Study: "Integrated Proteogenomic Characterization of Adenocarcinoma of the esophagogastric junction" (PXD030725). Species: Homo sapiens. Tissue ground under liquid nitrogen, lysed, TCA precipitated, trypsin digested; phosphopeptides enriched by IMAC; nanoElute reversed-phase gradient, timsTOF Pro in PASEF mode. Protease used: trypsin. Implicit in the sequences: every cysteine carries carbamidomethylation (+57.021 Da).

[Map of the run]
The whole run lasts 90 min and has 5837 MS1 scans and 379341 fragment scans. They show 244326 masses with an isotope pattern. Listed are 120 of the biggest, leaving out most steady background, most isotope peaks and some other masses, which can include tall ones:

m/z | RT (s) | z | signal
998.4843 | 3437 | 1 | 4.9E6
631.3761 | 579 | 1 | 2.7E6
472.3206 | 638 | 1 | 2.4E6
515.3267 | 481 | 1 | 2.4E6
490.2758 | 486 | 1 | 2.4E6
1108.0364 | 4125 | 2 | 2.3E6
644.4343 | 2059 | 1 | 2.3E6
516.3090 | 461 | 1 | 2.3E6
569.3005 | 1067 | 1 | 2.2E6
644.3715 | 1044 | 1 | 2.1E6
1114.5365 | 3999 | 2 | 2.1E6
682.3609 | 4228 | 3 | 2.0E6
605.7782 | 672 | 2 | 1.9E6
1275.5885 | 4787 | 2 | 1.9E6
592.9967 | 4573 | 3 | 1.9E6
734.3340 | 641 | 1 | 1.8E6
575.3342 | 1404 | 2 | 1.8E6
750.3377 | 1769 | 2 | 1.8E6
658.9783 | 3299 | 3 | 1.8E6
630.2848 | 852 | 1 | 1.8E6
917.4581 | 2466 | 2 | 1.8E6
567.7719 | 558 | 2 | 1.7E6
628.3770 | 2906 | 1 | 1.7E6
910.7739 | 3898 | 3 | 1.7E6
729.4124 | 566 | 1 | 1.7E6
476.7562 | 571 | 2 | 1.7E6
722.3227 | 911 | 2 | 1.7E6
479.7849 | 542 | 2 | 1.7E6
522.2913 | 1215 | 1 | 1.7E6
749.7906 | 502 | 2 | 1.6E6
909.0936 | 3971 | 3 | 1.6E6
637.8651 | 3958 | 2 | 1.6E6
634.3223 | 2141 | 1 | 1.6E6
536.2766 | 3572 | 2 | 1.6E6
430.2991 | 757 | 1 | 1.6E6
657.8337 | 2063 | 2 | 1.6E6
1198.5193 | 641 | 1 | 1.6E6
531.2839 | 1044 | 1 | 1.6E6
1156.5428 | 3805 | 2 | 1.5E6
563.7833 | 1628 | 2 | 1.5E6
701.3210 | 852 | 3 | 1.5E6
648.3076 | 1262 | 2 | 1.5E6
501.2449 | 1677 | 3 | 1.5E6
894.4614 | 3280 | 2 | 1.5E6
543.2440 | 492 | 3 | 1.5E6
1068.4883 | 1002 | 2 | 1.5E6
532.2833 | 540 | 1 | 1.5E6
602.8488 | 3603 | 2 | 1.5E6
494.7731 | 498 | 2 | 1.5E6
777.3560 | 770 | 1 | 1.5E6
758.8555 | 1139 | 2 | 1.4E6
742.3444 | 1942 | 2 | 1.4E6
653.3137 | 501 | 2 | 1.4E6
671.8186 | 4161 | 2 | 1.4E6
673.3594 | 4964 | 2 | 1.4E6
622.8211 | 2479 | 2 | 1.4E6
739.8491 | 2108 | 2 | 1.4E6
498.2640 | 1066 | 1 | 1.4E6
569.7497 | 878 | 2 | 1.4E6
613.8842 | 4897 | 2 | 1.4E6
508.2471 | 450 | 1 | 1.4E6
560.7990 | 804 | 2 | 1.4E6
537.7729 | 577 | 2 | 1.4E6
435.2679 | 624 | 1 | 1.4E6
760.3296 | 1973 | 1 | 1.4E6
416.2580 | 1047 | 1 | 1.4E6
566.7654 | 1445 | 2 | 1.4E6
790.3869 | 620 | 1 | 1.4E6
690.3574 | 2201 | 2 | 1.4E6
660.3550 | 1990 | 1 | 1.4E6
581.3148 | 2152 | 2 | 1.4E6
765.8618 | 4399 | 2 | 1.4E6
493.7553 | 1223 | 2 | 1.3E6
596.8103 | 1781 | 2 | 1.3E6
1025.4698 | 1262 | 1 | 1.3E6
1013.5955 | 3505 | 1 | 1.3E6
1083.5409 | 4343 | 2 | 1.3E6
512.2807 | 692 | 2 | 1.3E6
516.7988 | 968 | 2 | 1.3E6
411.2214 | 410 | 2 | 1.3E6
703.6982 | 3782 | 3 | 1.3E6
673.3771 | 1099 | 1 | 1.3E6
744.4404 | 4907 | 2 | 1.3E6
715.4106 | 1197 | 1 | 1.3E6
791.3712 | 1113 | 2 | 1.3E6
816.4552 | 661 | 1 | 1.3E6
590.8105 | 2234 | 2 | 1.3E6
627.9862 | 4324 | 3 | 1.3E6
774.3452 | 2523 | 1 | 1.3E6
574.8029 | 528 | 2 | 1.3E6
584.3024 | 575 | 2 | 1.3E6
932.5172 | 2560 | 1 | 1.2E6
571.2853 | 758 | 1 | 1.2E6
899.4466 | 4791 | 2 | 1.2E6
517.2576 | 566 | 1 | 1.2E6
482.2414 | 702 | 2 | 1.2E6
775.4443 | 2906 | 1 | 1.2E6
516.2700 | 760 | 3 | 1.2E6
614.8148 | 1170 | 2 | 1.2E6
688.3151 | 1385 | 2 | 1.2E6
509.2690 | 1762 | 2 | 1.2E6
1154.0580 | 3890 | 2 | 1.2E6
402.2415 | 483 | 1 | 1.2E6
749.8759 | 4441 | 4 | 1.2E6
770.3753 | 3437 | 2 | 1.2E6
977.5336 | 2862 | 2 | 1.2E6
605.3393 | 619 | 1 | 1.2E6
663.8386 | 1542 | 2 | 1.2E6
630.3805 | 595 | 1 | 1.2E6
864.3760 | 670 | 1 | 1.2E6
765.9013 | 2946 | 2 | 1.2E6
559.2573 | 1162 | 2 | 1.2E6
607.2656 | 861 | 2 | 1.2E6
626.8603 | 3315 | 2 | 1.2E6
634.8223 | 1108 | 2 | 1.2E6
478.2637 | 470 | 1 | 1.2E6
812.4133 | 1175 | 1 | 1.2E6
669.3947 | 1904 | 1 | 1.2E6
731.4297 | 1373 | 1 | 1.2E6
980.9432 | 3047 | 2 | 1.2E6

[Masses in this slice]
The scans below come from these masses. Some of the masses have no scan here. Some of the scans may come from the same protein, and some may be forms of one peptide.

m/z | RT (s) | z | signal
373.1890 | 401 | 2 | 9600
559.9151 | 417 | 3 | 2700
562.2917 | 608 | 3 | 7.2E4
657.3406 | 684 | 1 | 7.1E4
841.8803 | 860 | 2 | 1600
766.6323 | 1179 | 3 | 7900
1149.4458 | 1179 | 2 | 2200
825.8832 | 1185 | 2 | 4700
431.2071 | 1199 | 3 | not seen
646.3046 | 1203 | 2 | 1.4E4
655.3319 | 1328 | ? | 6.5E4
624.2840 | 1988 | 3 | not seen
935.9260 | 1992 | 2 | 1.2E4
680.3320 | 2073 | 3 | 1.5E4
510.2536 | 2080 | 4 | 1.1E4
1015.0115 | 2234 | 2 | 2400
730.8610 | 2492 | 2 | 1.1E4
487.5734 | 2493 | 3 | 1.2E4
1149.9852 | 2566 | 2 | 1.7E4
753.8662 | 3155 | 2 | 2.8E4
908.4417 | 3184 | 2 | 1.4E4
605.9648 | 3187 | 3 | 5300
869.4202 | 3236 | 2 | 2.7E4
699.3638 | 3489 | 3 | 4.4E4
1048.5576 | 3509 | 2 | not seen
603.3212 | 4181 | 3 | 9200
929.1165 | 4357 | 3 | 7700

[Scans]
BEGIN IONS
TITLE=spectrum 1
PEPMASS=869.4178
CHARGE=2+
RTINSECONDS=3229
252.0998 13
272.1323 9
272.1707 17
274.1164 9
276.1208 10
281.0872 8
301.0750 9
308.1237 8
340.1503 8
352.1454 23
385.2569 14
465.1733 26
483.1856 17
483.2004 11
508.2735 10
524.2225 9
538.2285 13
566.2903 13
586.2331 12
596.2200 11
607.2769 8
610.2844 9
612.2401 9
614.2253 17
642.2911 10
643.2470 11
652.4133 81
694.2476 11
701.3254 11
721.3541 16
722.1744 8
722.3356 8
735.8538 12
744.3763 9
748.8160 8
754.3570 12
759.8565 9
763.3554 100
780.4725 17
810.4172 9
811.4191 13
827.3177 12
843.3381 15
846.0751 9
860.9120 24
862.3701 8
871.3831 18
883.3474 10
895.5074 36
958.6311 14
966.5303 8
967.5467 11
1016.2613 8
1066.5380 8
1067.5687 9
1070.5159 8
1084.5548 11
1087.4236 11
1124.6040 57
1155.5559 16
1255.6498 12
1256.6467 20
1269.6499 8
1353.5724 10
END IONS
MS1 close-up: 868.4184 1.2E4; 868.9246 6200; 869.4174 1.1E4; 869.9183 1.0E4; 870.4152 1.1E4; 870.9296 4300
Proposed peptides:
1. SYTMMGTADQPGLIPR (almost certain, 99%)
Matched peaks: 272.17 (y2) | 385.26 (y3) | 652.41 (y6) | 780.47 (y7) | 895.51 (y8) | 966.53 (y9) | 1067.57 (y10) | 1124.60 (y11) | 1255.65 (y12) | 744.38 (y14^2) | 352.15 (b3) | 483.19 (b4) | 614.23 (b5) | 843.34 (b8) | 1353.57 (b13) | 735.85 (y14-17^2) | 465.17 (b4-18) | 596.22 (b5-18) | 586.23 (a5) | 860.91 (prec-17^2)

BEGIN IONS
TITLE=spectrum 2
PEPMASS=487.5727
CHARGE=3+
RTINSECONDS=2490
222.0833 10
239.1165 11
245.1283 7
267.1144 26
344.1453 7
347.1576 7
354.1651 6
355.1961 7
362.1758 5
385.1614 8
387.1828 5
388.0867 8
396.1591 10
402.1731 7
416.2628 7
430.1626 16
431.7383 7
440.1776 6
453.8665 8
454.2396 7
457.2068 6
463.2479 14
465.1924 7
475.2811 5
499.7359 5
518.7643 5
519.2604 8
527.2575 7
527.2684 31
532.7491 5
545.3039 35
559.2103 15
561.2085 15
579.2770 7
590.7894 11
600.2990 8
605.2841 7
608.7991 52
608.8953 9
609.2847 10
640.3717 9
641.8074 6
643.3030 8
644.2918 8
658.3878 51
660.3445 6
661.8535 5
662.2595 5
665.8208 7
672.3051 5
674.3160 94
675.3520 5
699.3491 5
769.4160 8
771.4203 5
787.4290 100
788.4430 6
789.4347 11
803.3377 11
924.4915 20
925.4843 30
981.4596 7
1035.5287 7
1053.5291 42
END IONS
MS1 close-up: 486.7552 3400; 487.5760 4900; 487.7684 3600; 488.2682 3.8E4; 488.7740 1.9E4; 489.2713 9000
Proposed peptides:
1. LMYEHELEQLR (almost certain, 99%)
Matched peaks: 416.26 (y3) | 545.30 (y4) | 658.39 (y5) | 787.43 (y6) | 924.49 (y7) | 1053.53 (y8) | 527.27 (y8^2) | 608.80 (y9^2) | 674.32 (y10^2) | 245.13 (b2) | 803.34 (b6) | 402.17 (b6^2) | 640.37 (y5-18) | 769.42 (y6-18) | 454.24 (y7-17^2) | 1035.53 (y8-18) | 559.21 (YEHE internal) | 561.21 (MYEH internal)

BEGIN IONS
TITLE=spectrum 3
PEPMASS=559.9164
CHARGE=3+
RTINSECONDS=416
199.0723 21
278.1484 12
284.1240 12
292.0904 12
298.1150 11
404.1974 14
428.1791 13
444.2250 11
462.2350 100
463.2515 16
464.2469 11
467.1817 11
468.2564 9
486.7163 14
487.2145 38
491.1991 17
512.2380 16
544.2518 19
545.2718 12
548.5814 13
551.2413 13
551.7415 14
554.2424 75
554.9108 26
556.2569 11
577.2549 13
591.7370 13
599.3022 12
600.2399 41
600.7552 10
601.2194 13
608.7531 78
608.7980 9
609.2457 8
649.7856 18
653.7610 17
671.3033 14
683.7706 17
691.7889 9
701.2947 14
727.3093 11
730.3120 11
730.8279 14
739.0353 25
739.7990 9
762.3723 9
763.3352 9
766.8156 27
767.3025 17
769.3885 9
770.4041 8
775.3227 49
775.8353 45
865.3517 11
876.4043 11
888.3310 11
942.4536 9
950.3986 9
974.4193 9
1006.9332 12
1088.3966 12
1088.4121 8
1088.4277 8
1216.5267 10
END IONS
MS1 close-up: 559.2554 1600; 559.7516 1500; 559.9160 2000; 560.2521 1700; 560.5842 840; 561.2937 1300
Proposed peptides:
1. KAEREDEDQDPSMK (highly likely, 90%)
Matched peaks: 278.15 (y2) | 462.24 (y4) | 577.25 (y5) | 739.80 (y12^2) | 775.32 (y13^2) | 487.21 (b8^2) | 551.24 (b9^2) | 1216.53 (b10) | 608.75 (b10^2) | 444.23 (y4-18) | 766.82 (y13-17^2) | 468.26 (b4-17) | 600.24 (b10-17^2) | 691.79 (b12-18^2) | 554.24 (prec-17^3) | 551.74 (b9^2+i)

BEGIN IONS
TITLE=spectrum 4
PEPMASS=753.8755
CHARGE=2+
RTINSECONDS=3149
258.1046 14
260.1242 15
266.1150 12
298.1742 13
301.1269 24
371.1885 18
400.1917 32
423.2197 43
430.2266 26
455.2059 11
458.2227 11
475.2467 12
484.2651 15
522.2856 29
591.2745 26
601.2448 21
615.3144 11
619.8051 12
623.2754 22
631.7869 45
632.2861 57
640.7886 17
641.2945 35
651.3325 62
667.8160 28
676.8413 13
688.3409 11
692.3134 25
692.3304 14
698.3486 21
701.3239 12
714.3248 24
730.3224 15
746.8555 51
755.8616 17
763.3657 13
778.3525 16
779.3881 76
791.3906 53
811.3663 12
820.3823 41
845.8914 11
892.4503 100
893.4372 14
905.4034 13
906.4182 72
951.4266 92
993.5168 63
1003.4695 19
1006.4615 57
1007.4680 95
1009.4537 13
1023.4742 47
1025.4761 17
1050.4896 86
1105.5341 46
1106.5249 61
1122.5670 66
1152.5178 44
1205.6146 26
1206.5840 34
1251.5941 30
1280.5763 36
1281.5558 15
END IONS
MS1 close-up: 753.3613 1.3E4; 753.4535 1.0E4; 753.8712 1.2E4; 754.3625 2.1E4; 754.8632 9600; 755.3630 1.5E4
Proposed peptides:
1. LIQEMTVTWEEK (almost certain, 99%)
Matched peaks: 591.27 (y4) | 791.39 (y6) | 1023.47 (y8) | 1152.52 (y9) | 1280.58 (y10) | 640.79 (y10^2) | 615.31 (b5) | 631.79 (y10-18^2) | 698.35 (b6-18) | 371.19 (IQE internal) | 632.29 (y10-18^2+i)

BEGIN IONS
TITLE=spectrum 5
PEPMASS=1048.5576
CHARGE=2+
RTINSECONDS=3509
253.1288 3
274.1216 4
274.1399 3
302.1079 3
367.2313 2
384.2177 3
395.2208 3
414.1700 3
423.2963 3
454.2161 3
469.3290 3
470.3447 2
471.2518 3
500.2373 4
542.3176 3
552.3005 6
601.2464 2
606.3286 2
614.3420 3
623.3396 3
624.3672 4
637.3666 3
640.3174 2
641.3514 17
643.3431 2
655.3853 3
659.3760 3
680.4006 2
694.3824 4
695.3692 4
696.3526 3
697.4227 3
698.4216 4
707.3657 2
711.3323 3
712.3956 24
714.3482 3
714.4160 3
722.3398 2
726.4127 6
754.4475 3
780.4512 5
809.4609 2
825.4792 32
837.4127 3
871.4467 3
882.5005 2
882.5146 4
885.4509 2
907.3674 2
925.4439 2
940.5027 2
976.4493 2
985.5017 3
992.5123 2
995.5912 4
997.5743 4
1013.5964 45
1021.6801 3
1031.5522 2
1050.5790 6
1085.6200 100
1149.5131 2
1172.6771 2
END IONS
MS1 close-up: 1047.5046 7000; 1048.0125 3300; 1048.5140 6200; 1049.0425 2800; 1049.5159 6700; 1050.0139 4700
Proposed peptides:
1. ILQATGLPQHLSHFVFCK (highly likely, 90%)
Matched peaks: 454.22 (y3) | 837.41 (y6) | 871.45 (y15^2) | 697.42 (b7) | 1172.68 (b11) | 680.40 (b7-17)

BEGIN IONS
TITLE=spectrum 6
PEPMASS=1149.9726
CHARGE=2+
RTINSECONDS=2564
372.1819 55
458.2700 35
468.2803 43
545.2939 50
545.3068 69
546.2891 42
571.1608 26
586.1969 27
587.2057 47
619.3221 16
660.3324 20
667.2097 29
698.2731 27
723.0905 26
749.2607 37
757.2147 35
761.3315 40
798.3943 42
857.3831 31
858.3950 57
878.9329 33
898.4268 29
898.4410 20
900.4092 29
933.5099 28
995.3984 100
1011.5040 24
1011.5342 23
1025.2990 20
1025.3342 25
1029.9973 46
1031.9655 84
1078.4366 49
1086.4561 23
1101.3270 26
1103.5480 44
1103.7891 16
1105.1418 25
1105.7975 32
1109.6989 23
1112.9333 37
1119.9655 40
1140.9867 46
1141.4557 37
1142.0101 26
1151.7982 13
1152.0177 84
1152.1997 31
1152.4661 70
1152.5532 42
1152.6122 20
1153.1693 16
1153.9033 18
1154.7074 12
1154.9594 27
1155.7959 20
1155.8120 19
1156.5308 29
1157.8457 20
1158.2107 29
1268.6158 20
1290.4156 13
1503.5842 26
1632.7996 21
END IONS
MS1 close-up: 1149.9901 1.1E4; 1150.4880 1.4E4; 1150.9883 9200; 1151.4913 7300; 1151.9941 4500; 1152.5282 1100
Proposed peptides:
1. FYCDYCDTYLTHDSPSVR (highly likely, 90%)
Matched peaks: 458.27 (y4) | 545.31 (y5) | 660.33 (y6) | 898.44 (y8) | 1011.53 (y9) | 857.38 (y14^2) | 586.20 (b4) | 749.26 (b5) | 1141.46 (prec-17^2)

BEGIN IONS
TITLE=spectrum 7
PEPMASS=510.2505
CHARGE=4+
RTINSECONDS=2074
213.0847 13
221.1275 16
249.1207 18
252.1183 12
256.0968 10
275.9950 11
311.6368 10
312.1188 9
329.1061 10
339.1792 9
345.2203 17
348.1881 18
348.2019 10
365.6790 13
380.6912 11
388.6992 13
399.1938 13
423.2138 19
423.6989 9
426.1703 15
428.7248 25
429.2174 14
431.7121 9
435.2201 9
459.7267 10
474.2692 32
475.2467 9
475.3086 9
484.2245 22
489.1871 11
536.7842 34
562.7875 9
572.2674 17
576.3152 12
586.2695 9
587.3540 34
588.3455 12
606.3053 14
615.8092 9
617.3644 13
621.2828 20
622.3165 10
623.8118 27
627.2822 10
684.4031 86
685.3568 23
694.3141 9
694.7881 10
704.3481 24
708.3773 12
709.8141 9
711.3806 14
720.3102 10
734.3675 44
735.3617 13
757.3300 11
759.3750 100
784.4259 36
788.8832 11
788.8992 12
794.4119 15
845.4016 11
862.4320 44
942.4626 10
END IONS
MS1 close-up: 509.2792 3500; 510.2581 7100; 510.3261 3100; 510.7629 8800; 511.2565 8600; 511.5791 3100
Proposed peptides:
1. TFVNGSSVSSPIQLHHGDR (almost certain, 99%)
Matched peaks: 484.22 (y4) | 621.28 (y5) | 734.37 (y6) | 862.43 (y7) | 431.71 (y7^2) | 536.78 (y9^2) | 623.81 (y11^2) | 788.90 (y15^2) | 249.12 (b2) | 348.19 (b3) | 845.40 (y7-17) | 221.13 (a2)

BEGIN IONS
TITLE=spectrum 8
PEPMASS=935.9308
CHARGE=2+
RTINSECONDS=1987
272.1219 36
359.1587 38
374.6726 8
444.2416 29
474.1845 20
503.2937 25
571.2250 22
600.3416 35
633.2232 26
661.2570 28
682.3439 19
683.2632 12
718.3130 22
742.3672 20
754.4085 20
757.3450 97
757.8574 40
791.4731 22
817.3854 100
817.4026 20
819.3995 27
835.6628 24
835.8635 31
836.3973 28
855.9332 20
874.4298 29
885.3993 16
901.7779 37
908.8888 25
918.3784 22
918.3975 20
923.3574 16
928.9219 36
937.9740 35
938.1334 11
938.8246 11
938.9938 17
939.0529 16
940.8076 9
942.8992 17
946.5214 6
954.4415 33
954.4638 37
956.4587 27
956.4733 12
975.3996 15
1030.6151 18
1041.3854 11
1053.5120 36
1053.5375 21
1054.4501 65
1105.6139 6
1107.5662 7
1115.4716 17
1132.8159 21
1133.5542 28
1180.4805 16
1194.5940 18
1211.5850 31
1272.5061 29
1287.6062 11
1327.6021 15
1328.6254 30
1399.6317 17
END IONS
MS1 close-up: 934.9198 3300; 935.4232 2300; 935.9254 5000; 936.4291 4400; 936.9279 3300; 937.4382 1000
Proposed peptides:
1. AEASWDSAVHGCPQLSR (almost certain, 99%)
Matched peaks: 503.29 (y4) | 600.34 (y5) | 817.40 (y7) | 954.46 (y8) | 1053.54 (y9) | 1211.59 (y11) | 272.12 (b3) | 359.16 (b4) | 1054.45 (b10) | 742.37 (y6-18)

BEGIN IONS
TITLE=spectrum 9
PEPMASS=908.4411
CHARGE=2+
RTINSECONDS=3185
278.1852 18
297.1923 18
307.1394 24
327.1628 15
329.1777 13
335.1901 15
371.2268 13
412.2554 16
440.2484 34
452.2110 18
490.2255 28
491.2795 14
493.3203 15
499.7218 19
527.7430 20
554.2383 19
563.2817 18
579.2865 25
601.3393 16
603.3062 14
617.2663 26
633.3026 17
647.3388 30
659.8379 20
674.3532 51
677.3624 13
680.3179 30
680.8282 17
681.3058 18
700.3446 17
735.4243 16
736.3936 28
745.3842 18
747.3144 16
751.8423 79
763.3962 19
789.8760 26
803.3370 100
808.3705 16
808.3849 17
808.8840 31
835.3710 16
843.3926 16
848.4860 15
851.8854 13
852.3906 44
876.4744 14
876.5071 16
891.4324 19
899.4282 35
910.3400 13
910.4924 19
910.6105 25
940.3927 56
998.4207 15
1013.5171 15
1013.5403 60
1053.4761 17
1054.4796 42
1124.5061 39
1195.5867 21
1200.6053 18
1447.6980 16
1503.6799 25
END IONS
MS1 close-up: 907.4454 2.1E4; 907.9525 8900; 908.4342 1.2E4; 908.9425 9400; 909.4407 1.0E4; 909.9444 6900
Proposed peptides:
1. LSLGSYAALHGEFYCK (almost certain, 99%)
Matched peaks: 307.14 (y2) | 617.27 (y4) | 803.34 (y6) | 940.39 (y7) | 1053.48 (y8) | 1124.51 (y9) | 751.84 (y13^2) | 808.38 (y14^2) | 851.89 (y15^2) | 371.23 (b4) | 763.40 (b8) | 876.47 (b9) | 1013.54 (b10) | 835.37 (b15^2) | 554.24 (y9-17^2) | 843.39 (y15-17^2) | 440.25 (b5-18) | 603.31 (b6-18) | 674.35 (b7-18) | 745.38 (b8-18) | 848.49 (a9) | 899.43 (prec-18^2) | 808.88 (y14^2+i)

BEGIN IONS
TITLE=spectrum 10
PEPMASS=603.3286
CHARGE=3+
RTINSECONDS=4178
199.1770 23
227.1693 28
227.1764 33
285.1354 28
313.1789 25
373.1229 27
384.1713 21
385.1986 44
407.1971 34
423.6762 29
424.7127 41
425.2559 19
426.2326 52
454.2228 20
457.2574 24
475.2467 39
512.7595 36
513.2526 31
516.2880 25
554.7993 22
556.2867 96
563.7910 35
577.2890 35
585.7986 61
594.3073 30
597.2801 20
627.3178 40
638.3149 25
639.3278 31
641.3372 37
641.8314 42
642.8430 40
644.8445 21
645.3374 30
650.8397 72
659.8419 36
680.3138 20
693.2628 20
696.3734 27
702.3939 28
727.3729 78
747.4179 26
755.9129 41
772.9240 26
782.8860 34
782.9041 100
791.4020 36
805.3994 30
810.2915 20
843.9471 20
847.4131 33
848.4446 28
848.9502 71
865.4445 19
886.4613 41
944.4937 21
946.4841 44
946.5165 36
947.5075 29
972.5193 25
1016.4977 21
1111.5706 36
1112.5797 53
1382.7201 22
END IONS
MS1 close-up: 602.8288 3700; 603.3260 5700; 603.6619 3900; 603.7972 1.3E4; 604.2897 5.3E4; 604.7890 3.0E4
Proposed peptides:
1. ILQATGLPQHLSHFVF (highly likely, 85%)
Matched peaks: 886.46 (y7) | 1111.57 (y9) | 556.29 (y9^2) | 641.34 (y11^2) | 1382.72 (y12) | 727.37 (y13^2) | 791.40 (y14^2) | 227.18 (b2) | 782.90 (y14-17^2) | 199.18 (a2)

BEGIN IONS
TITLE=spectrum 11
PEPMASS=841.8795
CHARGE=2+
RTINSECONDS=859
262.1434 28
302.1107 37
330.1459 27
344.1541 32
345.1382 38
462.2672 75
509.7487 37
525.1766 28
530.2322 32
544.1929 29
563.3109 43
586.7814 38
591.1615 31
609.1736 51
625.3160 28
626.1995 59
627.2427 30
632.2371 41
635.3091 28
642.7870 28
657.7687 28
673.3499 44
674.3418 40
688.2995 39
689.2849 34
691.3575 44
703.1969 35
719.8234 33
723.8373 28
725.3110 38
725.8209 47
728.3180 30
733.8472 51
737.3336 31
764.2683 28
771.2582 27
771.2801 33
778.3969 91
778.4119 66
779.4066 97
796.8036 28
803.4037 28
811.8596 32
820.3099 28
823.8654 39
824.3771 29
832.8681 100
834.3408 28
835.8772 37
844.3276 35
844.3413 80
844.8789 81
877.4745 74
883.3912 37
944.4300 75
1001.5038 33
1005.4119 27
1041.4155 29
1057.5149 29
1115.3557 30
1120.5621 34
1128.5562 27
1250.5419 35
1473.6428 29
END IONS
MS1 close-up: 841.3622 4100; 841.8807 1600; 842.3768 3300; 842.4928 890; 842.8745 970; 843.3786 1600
Proposed peptides:
1. W(+31.99)ESQQDVSQTTVSR (less likely, 35%)
Matched peaks: 462.27 (y4) | 563.31 (y5) | 778.41 (y7) | 877.47 (y8) | 1120.56 (y10) | 674.34 (y6-17) | 723.84 (y13-18^2)

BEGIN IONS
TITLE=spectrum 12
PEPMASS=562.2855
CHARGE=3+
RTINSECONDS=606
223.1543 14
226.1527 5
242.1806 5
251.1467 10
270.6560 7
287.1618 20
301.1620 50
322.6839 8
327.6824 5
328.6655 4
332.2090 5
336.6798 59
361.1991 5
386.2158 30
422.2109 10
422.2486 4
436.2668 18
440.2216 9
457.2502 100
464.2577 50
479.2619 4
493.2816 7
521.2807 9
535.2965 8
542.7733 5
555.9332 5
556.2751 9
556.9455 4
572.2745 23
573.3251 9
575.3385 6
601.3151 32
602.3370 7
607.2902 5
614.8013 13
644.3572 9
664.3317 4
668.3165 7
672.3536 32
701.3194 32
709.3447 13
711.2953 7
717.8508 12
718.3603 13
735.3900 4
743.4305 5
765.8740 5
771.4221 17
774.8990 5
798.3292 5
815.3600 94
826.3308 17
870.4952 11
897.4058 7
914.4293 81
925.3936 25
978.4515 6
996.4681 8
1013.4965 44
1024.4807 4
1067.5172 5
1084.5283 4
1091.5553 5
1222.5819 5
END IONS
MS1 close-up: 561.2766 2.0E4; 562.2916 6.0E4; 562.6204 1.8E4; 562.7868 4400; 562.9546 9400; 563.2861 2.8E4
Proposed peptides:
1. HIVNHAVVNEDPNAR (almost certain, 99%)
Matched peaks: 457.25 (y4) | 572.27 (y5) | 701.32 (y6) | 815.36 (y7) | 914.43 (y8) | 1013.50 (y9) | 1084.53 (y10) | 542.77 (y10^2) | 668.32 (y12^2) | 717.85 (y13^2) | 251.15 (b2) | 464.26 (b4) | 601.32 (b5) | 301.16 (b5^2) | 672.35 (b6) | 336.68 (b6^2) | 771.42 (b7) | 386.22 (b7^2) | 870.50 (b8) | 614.80 (b11^2) | 440.22 (y4-17) | 798.33 (y7-17) | 897.41 (y8-17) | 996.47 (y9-17) | 1067.52 (y10-17) | 709.34 (y13-17^2) | 765.87 (y14-17^2) | 332.21 (b3-18) | 223.15 (a2) | 436.27 (a4) | 573.33 (a5) | 644.36 (a6) | 743.43 (a7) | 556.28 (prec-18^3) | 422.21 (VNHA internal)

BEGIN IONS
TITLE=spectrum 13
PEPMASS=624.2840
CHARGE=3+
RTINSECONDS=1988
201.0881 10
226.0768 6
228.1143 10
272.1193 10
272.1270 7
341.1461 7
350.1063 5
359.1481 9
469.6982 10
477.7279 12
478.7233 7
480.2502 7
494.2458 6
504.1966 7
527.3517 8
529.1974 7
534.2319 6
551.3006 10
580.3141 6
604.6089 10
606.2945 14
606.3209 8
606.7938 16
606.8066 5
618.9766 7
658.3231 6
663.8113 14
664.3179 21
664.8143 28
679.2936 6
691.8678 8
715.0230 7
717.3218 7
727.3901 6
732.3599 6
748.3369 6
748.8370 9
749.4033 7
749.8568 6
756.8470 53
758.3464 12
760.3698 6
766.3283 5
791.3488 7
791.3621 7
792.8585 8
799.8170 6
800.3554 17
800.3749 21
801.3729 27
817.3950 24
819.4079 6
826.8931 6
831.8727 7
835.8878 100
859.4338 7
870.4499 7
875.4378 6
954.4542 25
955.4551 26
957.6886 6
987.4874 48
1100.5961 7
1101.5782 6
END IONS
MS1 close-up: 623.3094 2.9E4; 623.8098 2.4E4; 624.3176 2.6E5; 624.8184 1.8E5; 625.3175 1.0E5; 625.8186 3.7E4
Same neutral mass as scan 8, in a different charge state and at about the same time. Shared peaks include that scan's b3, y7 and y8.
Proposed peptides:
1. AEASWDSAVHGCPQLSR (almost certain, 99%)
Matched peaks: 760.37 (y6) | 817.40 (y7) | 954.45 (y8) | 477.73 (y8^2) | 606.29 (y11^2) | 663.81 (y12^2) | 756.85 (y13^2) | 800.37 (y14^2) | 835.89 (y15^2) | 201.09 (b2) | 272.13 (b3) | 748.34 (y13-17^2) | 791.36 (y14-18^2) | 826.89 (y15-18^2) | 341.15 (b4-18) | 606.79 (y11^2+i) | 664.32 (y12^2+i) | 664.81 (y12^2+2i) | 748.84 (y13-17^2+i) | 955.46 (y8+i)

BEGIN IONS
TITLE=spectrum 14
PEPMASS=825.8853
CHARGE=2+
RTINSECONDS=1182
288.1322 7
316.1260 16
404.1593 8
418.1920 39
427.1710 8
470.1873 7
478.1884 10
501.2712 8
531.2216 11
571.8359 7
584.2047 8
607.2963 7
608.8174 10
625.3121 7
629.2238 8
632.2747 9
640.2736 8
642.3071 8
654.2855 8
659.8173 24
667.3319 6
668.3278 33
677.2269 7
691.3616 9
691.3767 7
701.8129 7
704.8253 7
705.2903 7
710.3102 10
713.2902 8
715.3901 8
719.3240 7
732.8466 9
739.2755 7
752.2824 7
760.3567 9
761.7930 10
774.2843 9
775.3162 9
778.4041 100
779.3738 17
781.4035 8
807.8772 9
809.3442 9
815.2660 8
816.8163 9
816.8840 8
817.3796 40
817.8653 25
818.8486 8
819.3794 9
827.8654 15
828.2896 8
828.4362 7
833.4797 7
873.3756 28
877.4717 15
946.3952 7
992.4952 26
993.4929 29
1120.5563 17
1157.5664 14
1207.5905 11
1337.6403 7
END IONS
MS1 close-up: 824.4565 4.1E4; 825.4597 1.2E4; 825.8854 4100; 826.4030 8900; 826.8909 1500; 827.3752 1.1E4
Proposed peptides:
1. WESQQDVSQTTVSR (almost certain, 99%)
Matched peaks: 691.38 (y6) | 778.40 (y7) | 877.47 (y8) | 992.50 (y9) | 1120.56 (y10) | 668.33 (y12^2) | 732.85 (y13^2) | 316.13 (b2) | 531.22 (b4) | 873.38 (b7) | 659.82 (y12-17^2) | 288.13 (a2) | 816.88 (prec-18^2) | 817.38 (prec-17^2) | 418.19 (SQTT internal) | 993.49 (y9+i)

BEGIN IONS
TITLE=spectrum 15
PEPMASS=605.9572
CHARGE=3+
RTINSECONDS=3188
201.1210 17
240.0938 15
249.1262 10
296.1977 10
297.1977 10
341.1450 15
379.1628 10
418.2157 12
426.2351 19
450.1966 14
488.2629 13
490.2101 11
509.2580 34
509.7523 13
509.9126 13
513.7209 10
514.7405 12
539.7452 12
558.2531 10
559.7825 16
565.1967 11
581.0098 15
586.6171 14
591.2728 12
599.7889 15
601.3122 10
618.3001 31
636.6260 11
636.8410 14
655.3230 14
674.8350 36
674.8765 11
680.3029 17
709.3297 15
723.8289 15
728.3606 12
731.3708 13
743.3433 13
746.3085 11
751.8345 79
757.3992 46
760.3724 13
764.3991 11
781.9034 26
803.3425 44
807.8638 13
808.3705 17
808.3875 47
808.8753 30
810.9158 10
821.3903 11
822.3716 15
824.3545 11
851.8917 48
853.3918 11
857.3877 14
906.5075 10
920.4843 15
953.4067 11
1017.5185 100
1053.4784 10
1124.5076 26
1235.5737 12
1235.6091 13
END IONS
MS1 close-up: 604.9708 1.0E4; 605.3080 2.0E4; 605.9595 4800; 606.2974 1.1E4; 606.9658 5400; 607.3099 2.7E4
Same neutral mass as scan 9, at another charge and at about the same time. The peaks in common include that scan's y6, y8, y9, y13^2, y14^2 and y15^2.
Proposed peptides:
1. LSLGSYAALHGEFYCK (highly likely, 90%)
Matched peaks: 746.31 (y5) | 803.34 (y6) | 1053.48 (y8) | 1124.51 (y9) | 751.83 (y13^2) | 808.39 (y14^2) | 851.89 (y15^2) | 201.12 (b2) | 296.20 (b3-18)

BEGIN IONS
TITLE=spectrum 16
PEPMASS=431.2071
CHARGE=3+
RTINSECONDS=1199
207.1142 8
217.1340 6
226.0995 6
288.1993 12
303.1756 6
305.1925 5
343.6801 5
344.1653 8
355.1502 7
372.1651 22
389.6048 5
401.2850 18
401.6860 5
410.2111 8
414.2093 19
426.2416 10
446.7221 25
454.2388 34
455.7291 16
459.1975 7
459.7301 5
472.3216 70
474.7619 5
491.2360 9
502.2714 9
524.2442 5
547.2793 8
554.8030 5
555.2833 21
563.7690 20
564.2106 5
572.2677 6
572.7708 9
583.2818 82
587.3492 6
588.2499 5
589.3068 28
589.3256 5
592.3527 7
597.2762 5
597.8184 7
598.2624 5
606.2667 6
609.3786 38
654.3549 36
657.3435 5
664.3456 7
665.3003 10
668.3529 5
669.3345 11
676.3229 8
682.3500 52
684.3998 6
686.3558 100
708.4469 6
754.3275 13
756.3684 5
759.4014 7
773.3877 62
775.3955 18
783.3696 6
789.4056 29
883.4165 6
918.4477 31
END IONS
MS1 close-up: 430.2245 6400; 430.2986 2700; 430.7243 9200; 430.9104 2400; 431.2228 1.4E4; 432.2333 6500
Proposed peptides:
1. FSFHSPSAQQR (almost certain, 99%)
Matched peaks: 303.18 (y2) | 502.27 (y4) | 589.31 (y5) | 686.36 (y6) | 343.68 (y6^2) | 773.39 (y7) | 455.73 (y8^2) | 572.77 (y10^2) | 606.27 (b5) | 414.21 (y3-17) | 572.27 (y5-17) | 668.35 (y6-18) | 669.33 (y6-17) | 756.37 (y7-17) | 446.72 (y8-18^2) | 563.77 (y10-18^2) | 588.25 (b5-18) | 207.11 (a2) | 372.17 (SFH internal) | 459.20 (SFHS internal)
Likely also present: RAPEEVHALLR/3 at m/z 430.91, with 401.29 (y3) | 454.24 (b4) | 472.32 (y4) | 583.28 (b5) | 609.38 (y5) | 682.35 (b6) | 708.45 (y6)

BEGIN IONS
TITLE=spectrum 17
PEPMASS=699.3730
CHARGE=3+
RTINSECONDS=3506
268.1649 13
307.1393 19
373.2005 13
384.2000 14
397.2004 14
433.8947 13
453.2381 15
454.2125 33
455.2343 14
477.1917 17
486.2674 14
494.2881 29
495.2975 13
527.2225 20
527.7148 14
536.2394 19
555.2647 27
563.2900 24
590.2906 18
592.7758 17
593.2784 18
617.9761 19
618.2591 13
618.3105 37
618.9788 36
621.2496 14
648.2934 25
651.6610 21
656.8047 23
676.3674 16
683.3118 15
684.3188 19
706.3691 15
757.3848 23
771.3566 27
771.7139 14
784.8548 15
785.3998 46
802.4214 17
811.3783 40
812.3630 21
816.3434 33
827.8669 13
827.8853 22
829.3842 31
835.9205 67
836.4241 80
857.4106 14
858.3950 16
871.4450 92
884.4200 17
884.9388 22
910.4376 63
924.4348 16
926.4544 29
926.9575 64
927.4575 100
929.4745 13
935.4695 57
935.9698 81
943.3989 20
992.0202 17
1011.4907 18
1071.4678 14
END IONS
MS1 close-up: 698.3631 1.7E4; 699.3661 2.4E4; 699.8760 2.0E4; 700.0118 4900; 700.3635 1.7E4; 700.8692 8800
Compared with scan 10, the neutral mass is about 288.13 Da heavier. Shifted by that mass, divided by the ion's charge: that scan's y11^2 to 785.40 (y13^2 here), y13^2 to 871.45 (y15^2 here), y14^2 to 935.47 (y16^2 here).
Proposed peptides:
1. ILQATGLPQHLSHFVFCK (highly likely, 90%)
Matched peaks: 307.14 (y2) | 454.21 (y3) | 924.43 (y7) | 785.40 (y13^2) | 835.92 (y14^2) | 871.45 (y15^2) | 935.47 (y16^2) | 992.02 (y17^2) | 683.31 (y5-17) | 926.45 (y16-18^2) | 926.96 (y16-17^2) | 268.16 (GLP internal) | 384.20 (HFV internal) | 563.29 (PQHLS internal) | 836.42 (y14^2+i) | 927.46 (y16-17^2+i) | 935.97 (y16^2+i)
Likely also present: EVTSHFQVTLNDIQLQMEQHNER/4 at m/z 699.84, with 555.26 (y4) | 812.36 (y6) | 829.38 (b7) | 943.40 (y7)

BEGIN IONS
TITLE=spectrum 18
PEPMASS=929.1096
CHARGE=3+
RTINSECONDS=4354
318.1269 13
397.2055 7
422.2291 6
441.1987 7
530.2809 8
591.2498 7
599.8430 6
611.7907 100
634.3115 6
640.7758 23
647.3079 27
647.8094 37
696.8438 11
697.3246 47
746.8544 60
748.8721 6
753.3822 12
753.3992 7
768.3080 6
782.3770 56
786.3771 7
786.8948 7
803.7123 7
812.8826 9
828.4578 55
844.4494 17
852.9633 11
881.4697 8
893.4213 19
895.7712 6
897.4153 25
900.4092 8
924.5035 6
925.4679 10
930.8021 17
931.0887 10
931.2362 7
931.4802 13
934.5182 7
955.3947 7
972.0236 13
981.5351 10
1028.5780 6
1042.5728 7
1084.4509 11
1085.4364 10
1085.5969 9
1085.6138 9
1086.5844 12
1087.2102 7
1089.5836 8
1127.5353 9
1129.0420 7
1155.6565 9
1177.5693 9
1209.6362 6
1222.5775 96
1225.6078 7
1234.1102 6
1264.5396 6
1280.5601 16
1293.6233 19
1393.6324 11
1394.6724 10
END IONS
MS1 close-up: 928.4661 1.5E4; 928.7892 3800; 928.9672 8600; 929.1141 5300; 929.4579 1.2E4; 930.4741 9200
Proposed peptides:
1. YSFWDQQEPVIVAPEVDTSSSSVSK (highly likely, 90%)
Matched peaks: 782.38 (y8) | 897.42 (y9) | 1222.58 (y12) | 611.79 (y12^2) | 1293.62 (y13) | 647.31 (y13^2) | 696.84 (y14^2) | 753.38 (y15^2) | 955.39 (b7) | 1084.45 (b8) | 1280.56 (b10) | 1393.63 (b11) | 397.21 (VAPE internal) | 441.20 (PEVD internal) | 647.81 (y13^2+i)

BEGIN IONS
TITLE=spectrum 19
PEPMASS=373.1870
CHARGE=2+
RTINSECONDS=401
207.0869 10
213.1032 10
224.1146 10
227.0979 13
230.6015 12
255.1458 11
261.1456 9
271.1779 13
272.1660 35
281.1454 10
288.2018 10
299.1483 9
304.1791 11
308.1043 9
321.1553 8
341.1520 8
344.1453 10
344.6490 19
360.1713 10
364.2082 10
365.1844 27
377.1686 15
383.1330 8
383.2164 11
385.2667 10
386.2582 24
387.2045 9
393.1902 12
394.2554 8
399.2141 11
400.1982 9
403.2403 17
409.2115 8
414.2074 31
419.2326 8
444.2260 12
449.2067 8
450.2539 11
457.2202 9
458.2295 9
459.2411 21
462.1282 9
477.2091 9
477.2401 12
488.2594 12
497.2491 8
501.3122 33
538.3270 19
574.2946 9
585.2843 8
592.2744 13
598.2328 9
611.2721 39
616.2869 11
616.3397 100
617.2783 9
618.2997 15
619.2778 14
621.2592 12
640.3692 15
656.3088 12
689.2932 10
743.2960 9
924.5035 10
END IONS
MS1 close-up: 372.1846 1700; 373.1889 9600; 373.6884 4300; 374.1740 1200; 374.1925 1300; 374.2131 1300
Proposed peptides: unknown

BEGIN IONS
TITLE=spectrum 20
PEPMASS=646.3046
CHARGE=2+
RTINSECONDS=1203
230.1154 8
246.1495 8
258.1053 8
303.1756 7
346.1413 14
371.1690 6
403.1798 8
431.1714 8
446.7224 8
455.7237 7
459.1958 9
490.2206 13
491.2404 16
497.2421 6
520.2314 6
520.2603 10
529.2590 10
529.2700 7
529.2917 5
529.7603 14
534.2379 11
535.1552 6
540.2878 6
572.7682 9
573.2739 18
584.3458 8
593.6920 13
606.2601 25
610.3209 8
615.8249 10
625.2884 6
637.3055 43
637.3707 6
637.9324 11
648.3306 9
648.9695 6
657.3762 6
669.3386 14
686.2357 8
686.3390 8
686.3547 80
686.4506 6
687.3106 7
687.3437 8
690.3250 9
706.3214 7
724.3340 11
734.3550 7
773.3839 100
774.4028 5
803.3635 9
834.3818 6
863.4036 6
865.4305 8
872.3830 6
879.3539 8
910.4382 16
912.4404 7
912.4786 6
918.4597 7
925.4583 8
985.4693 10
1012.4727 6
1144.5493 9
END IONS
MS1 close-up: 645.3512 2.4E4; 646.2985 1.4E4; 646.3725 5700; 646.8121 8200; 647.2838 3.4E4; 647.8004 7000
Same neutral mass as scan 16, at another charge and at about the same time. Recurring here: that scan's b5, y2, y6, y7, y8^2 and y10^2.
Proposed peptides:
1. FSFHSPSAQQR (almost certain, 99%)
Matched peaks: 303.18 (y2) | 686.35 (y6) | 773.38 (y7) | 910.44 (y8) | 455.72 (y8^2) | 529.26 (y9^2) | 1144.55 (y10) | 572.77 (y10^2) | 606.26 (b5) | 669.34 (y6-17) | 446.72 (y8-18^2) | 520.26 (y9-18^2) | 637.31 (prec-18^2) | 459.20 (SFHS internal)

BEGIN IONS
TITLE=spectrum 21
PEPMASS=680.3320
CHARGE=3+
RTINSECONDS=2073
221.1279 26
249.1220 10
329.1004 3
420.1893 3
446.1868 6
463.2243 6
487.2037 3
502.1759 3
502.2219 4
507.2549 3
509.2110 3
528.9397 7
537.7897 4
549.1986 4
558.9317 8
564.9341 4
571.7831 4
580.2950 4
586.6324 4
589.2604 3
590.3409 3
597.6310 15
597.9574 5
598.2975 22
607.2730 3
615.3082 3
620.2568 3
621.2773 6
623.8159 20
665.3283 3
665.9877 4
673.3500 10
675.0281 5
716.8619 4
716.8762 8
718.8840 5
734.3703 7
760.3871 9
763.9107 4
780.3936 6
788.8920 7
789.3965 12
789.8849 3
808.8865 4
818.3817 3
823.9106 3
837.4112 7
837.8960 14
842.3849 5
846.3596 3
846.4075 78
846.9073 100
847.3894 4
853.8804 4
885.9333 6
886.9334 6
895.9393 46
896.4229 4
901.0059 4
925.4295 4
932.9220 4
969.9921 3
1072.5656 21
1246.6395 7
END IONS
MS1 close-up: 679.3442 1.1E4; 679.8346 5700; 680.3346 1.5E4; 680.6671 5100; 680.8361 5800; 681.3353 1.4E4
Compared with scan 7, the neutral mass is about 1.00 Da heavier. Recurring here: scan 7's b2, y5, y6, y11^2 and y15^2.
Proposed peptides:
1. TFVN(+0.98)GSSVSSPIQLHHGDR (almost certain, 99%)
Matched peaks: 621.28 (y5) | 734.37 (y6) | 1072.57 (y9) | 580.30 (y10^2) | 1246.64 (y11) | 623.82 (y11^2) | 673.35 (y12^2) | 716.86 (y13^2) | 760.39 (y14^2) | 788.89 (y15^2) | 846.41 (y16^2) | 895.94 (y17^2) | 597.63 (y17^3) | 249.12 (b2) | 463.22 (b4) | 607.27 (b6) | 846.91 (b16^2) | 571.78 (y10-17^2) | 615.31 (y11-17^2) | 780.39 (y15-17^2) | 837.41 (y16-18^2) | 837.90 (y16-17^2) | 886.93 (y17-18^2) | 446.19 (b4-17) | 502.22 (b5-18) | 589.26 (b6-18) | 221.13 (a2) | 789.40 (y15^2+i)

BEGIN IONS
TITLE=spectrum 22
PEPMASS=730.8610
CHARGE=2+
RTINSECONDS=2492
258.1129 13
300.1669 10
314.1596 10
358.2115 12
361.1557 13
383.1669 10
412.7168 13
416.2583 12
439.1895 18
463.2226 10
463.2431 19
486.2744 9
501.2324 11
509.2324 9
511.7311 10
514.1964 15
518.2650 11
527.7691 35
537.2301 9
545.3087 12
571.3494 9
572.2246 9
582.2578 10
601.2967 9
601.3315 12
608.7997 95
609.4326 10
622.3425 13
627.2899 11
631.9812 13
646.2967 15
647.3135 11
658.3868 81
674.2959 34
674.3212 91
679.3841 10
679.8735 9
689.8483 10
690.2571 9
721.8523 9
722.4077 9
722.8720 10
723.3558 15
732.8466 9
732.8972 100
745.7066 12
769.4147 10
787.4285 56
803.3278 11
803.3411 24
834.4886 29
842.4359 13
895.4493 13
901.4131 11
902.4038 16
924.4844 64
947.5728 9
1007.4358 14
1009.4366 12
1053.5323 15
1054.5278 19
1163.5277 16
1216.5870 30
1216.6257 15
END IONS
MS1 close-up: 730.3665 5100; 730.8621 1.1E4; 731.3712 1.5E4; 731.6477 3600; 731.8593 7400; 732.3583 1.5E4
The same neutral mass as scan 2, in a different charge state and at about the same time. Recurring here: that scan's y3, y4, y5, y6, y7, y8, y9^2 and y10^2.
Proposed peptides:
1. LMYEHELEQLR (almost certain, 99%)
Matched peaks: 416.26 (y3) | 545.31 (y4) | 658.39 (y5) | 787.43 (y6) | 924.48 (y7) | 1053.53 (y8) | 1216.59 (y9) | 608.80 (y9^2) | 674.32 (y10^2) | 537.23 (b4) | 674.30 (b5) | 803.34 (b6) | 769.41 (y6-18) | 518.27 (y8-18^2) | 646.30 (a5) | 721.85 (prec-18^2) | 509.23 (EHEL internal) | 1054.53 (y8+i)

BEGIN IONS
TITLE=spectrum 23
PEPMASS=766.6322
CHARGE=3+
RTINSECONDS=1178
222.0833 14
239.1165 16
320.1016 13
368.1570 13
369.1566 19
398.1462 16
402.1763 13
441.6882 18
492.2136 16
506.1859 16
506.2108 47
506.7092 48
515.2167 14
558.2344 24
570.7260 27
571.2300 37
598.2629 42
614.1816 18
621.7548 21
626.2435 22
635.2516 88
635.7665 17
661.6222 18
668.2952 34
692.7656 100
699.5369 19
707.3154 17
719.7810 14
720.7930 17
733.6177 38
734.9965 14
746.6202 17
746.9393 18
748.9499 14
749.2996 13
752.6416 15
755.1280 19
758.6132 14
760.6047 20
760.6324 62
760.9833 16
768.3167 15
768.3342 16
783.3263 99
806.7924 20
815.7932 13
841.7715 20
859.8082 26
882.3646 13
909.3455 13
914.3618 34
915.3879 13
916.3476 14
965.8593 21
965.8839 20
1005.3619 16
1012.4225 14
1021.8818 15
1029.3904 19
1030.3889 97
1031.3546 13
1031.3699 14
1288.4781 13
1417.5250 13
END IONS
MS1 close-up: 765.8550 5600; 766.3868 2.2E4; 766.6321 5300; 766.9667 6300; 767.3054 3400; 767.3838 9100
Proposed peptides:
1. THETFHEEEEDMDSYQDR (almost certain, 99%)
Matched peaks: 668.30 (y5) | 783.33 (y6) | 914.36 (y7) | 1029.39 (y8) | 965.88 (y15^2) | 1030.39 (y16^2) | 239.12 (b2) | 368.16 (b3) | 882.36 (b7) | 441.69 (b7^2) | 506.21 (b8^2) | 570.73 (b9^2) | 635.25 (b10^2) | 692.77 (b11^2) | 815.79 (b13^2) | 506.19 (y8-18^2) | 1021.88 (y16-17^2) | 598.26 (b5-18) | 626.24 (b10-18^2) | 806.79 (b13-18^2) | 760.63 (prec-18^3) | 506.71 (b8^2+i) | 571.23 (b9^2+i)

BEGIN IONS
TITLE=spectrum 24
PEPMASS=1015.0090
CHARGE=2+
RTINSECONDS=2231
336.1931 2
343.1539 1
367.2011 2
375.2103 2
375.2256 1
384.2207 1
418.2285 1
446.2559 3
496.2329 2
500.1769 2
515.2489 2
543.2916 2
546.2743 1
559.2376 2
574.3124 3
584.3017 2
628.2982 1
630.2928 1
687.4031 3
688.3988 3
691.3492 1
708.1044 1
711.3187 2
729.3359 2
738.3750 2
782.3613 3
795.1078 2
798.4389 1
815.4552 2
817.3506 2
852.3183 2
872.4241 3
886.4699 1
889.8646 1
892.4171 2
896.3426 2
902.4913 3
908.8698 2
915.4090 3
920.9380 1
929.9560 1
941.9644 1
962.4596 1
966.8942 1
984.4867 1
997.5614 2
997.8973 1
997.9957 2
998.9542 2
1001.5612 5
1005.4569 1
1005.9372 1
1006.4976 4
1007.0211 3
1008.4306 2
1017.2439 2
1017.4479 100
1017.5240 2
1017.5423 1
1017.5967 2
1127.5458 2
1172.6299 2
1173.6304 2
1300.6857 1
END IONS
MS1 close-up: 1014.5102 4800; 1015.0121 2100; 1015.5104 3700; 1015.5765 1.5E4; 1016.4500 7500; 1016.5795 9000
Proposed peptides:
1. AVVNEDTQGNVSQLQAEVK (almost certain, 99%)
Matched peaks: 375.23 (y3) | 446.26 (y4) | 574.31 (y5) | 687.40 (y6) | 815.46 (y7) | 902.49 (y8) | 1001.56 (y9) | 1172.63 (y11) | 1300.69 (y12) | 929.96 (y17^2) | 384.22 (b4) | 628.30 (b6) | 729.34 (b7) | 1127.55 (b11) | 798.44 (y7-17) | 920.94 (y17-18^2) | 367.20 (b4-17) | 496.23 (b5-17) | 711.32 (b7-18) | 1006.50 (prec-17^2) | 1173.63 (y11+i)

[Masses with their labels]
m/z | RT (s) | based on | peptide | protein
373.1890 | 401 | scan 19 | not assigned | -
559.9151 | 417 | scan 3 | KAEREDEDQDPSMK | KIF13B
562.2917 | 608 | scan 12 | HIVNHAVVNEDPNAR | KIF13B
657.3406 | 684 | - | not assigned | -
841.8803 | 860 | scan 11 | W(+31.99)ESQQDVSQTTVSR (only a guess) | KIF13B, if the peptide is right
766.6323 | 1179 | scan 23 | THETFHEEEEDMDSYQDR | KIF13B
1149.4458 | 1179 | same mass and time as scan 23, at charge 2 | THETFHEEEEDMDSYQDR | KIF13B
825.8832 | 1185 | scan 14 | WESQQDVSQTTVSR | KIF13B
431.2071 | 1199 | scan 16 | FSFHSPSAQQR | KIF13B
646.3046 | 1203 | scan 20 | FSFHSPSAQQR | KIF13B
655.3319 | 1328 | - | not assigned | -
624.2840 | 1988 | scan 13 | AEASWDSAVHGCPQLSR | KIF13B
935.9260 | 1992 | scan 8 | AEASWDSAVHGCPQLSR | KIF13B
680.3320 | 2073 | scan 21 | TFVN(+0.98)GSSVSSPIQLHHGDR | KIF13B
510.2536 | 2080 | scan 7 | TFVNGSSVSSPIQLHHGDR | KIF13B
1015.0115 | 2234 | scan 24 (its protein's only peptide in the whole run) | AVVNEDTQGNVSQLQAEVK | KIF15 (rests on one peptide)
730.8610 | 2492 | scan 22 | LMYEHELEQLR | KIF13B
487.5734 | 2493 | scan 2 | LMYEHELEQLR | KIF13B
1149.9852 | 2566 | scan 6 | FYCDYCDTYLTHDSPSVR | SNRPC
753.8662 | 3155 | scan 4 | LIQEMTVTWEEK | KIF13B
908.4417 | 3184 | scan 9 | LSLGSYAALHGEFYCK | LIMD2
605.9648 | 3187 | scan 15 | LSLGSYAALHGEFYCK | LIMD2
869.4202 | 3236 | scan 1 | SYTMMGTADQPGLIPR | KIF13B
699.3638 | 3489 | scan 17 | ILQATGLPQHLSHFVFCK | KIF13B
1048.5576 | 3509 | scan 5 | ILQATGLPQHLSHFVFCK | KIF13B
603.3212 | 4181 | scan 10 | ILQATGLPQHLSHFVF | KIF13B
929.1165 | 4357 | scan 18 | YSFWDQQEPVIVAPEVDTSSSSVSK | KIF13B

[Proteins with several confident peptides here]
- Scans 1, 2, 3, 4, 5, 7, 8, 10, 12, 13, 14, 16, 17, 18, 20, 21, 22 and 23: 13 peptides of Kinesin-like protein KIF13B (KIF13B, Q9NQT8). These scans cover residues 110-125, 352-366, 403-414, 513-531, 550-563, 631-641, 657-667, 874-916, 1069-1086, 1223-1239 and 1408-1421 of its 1826 residues. Scan 11 may belong here too.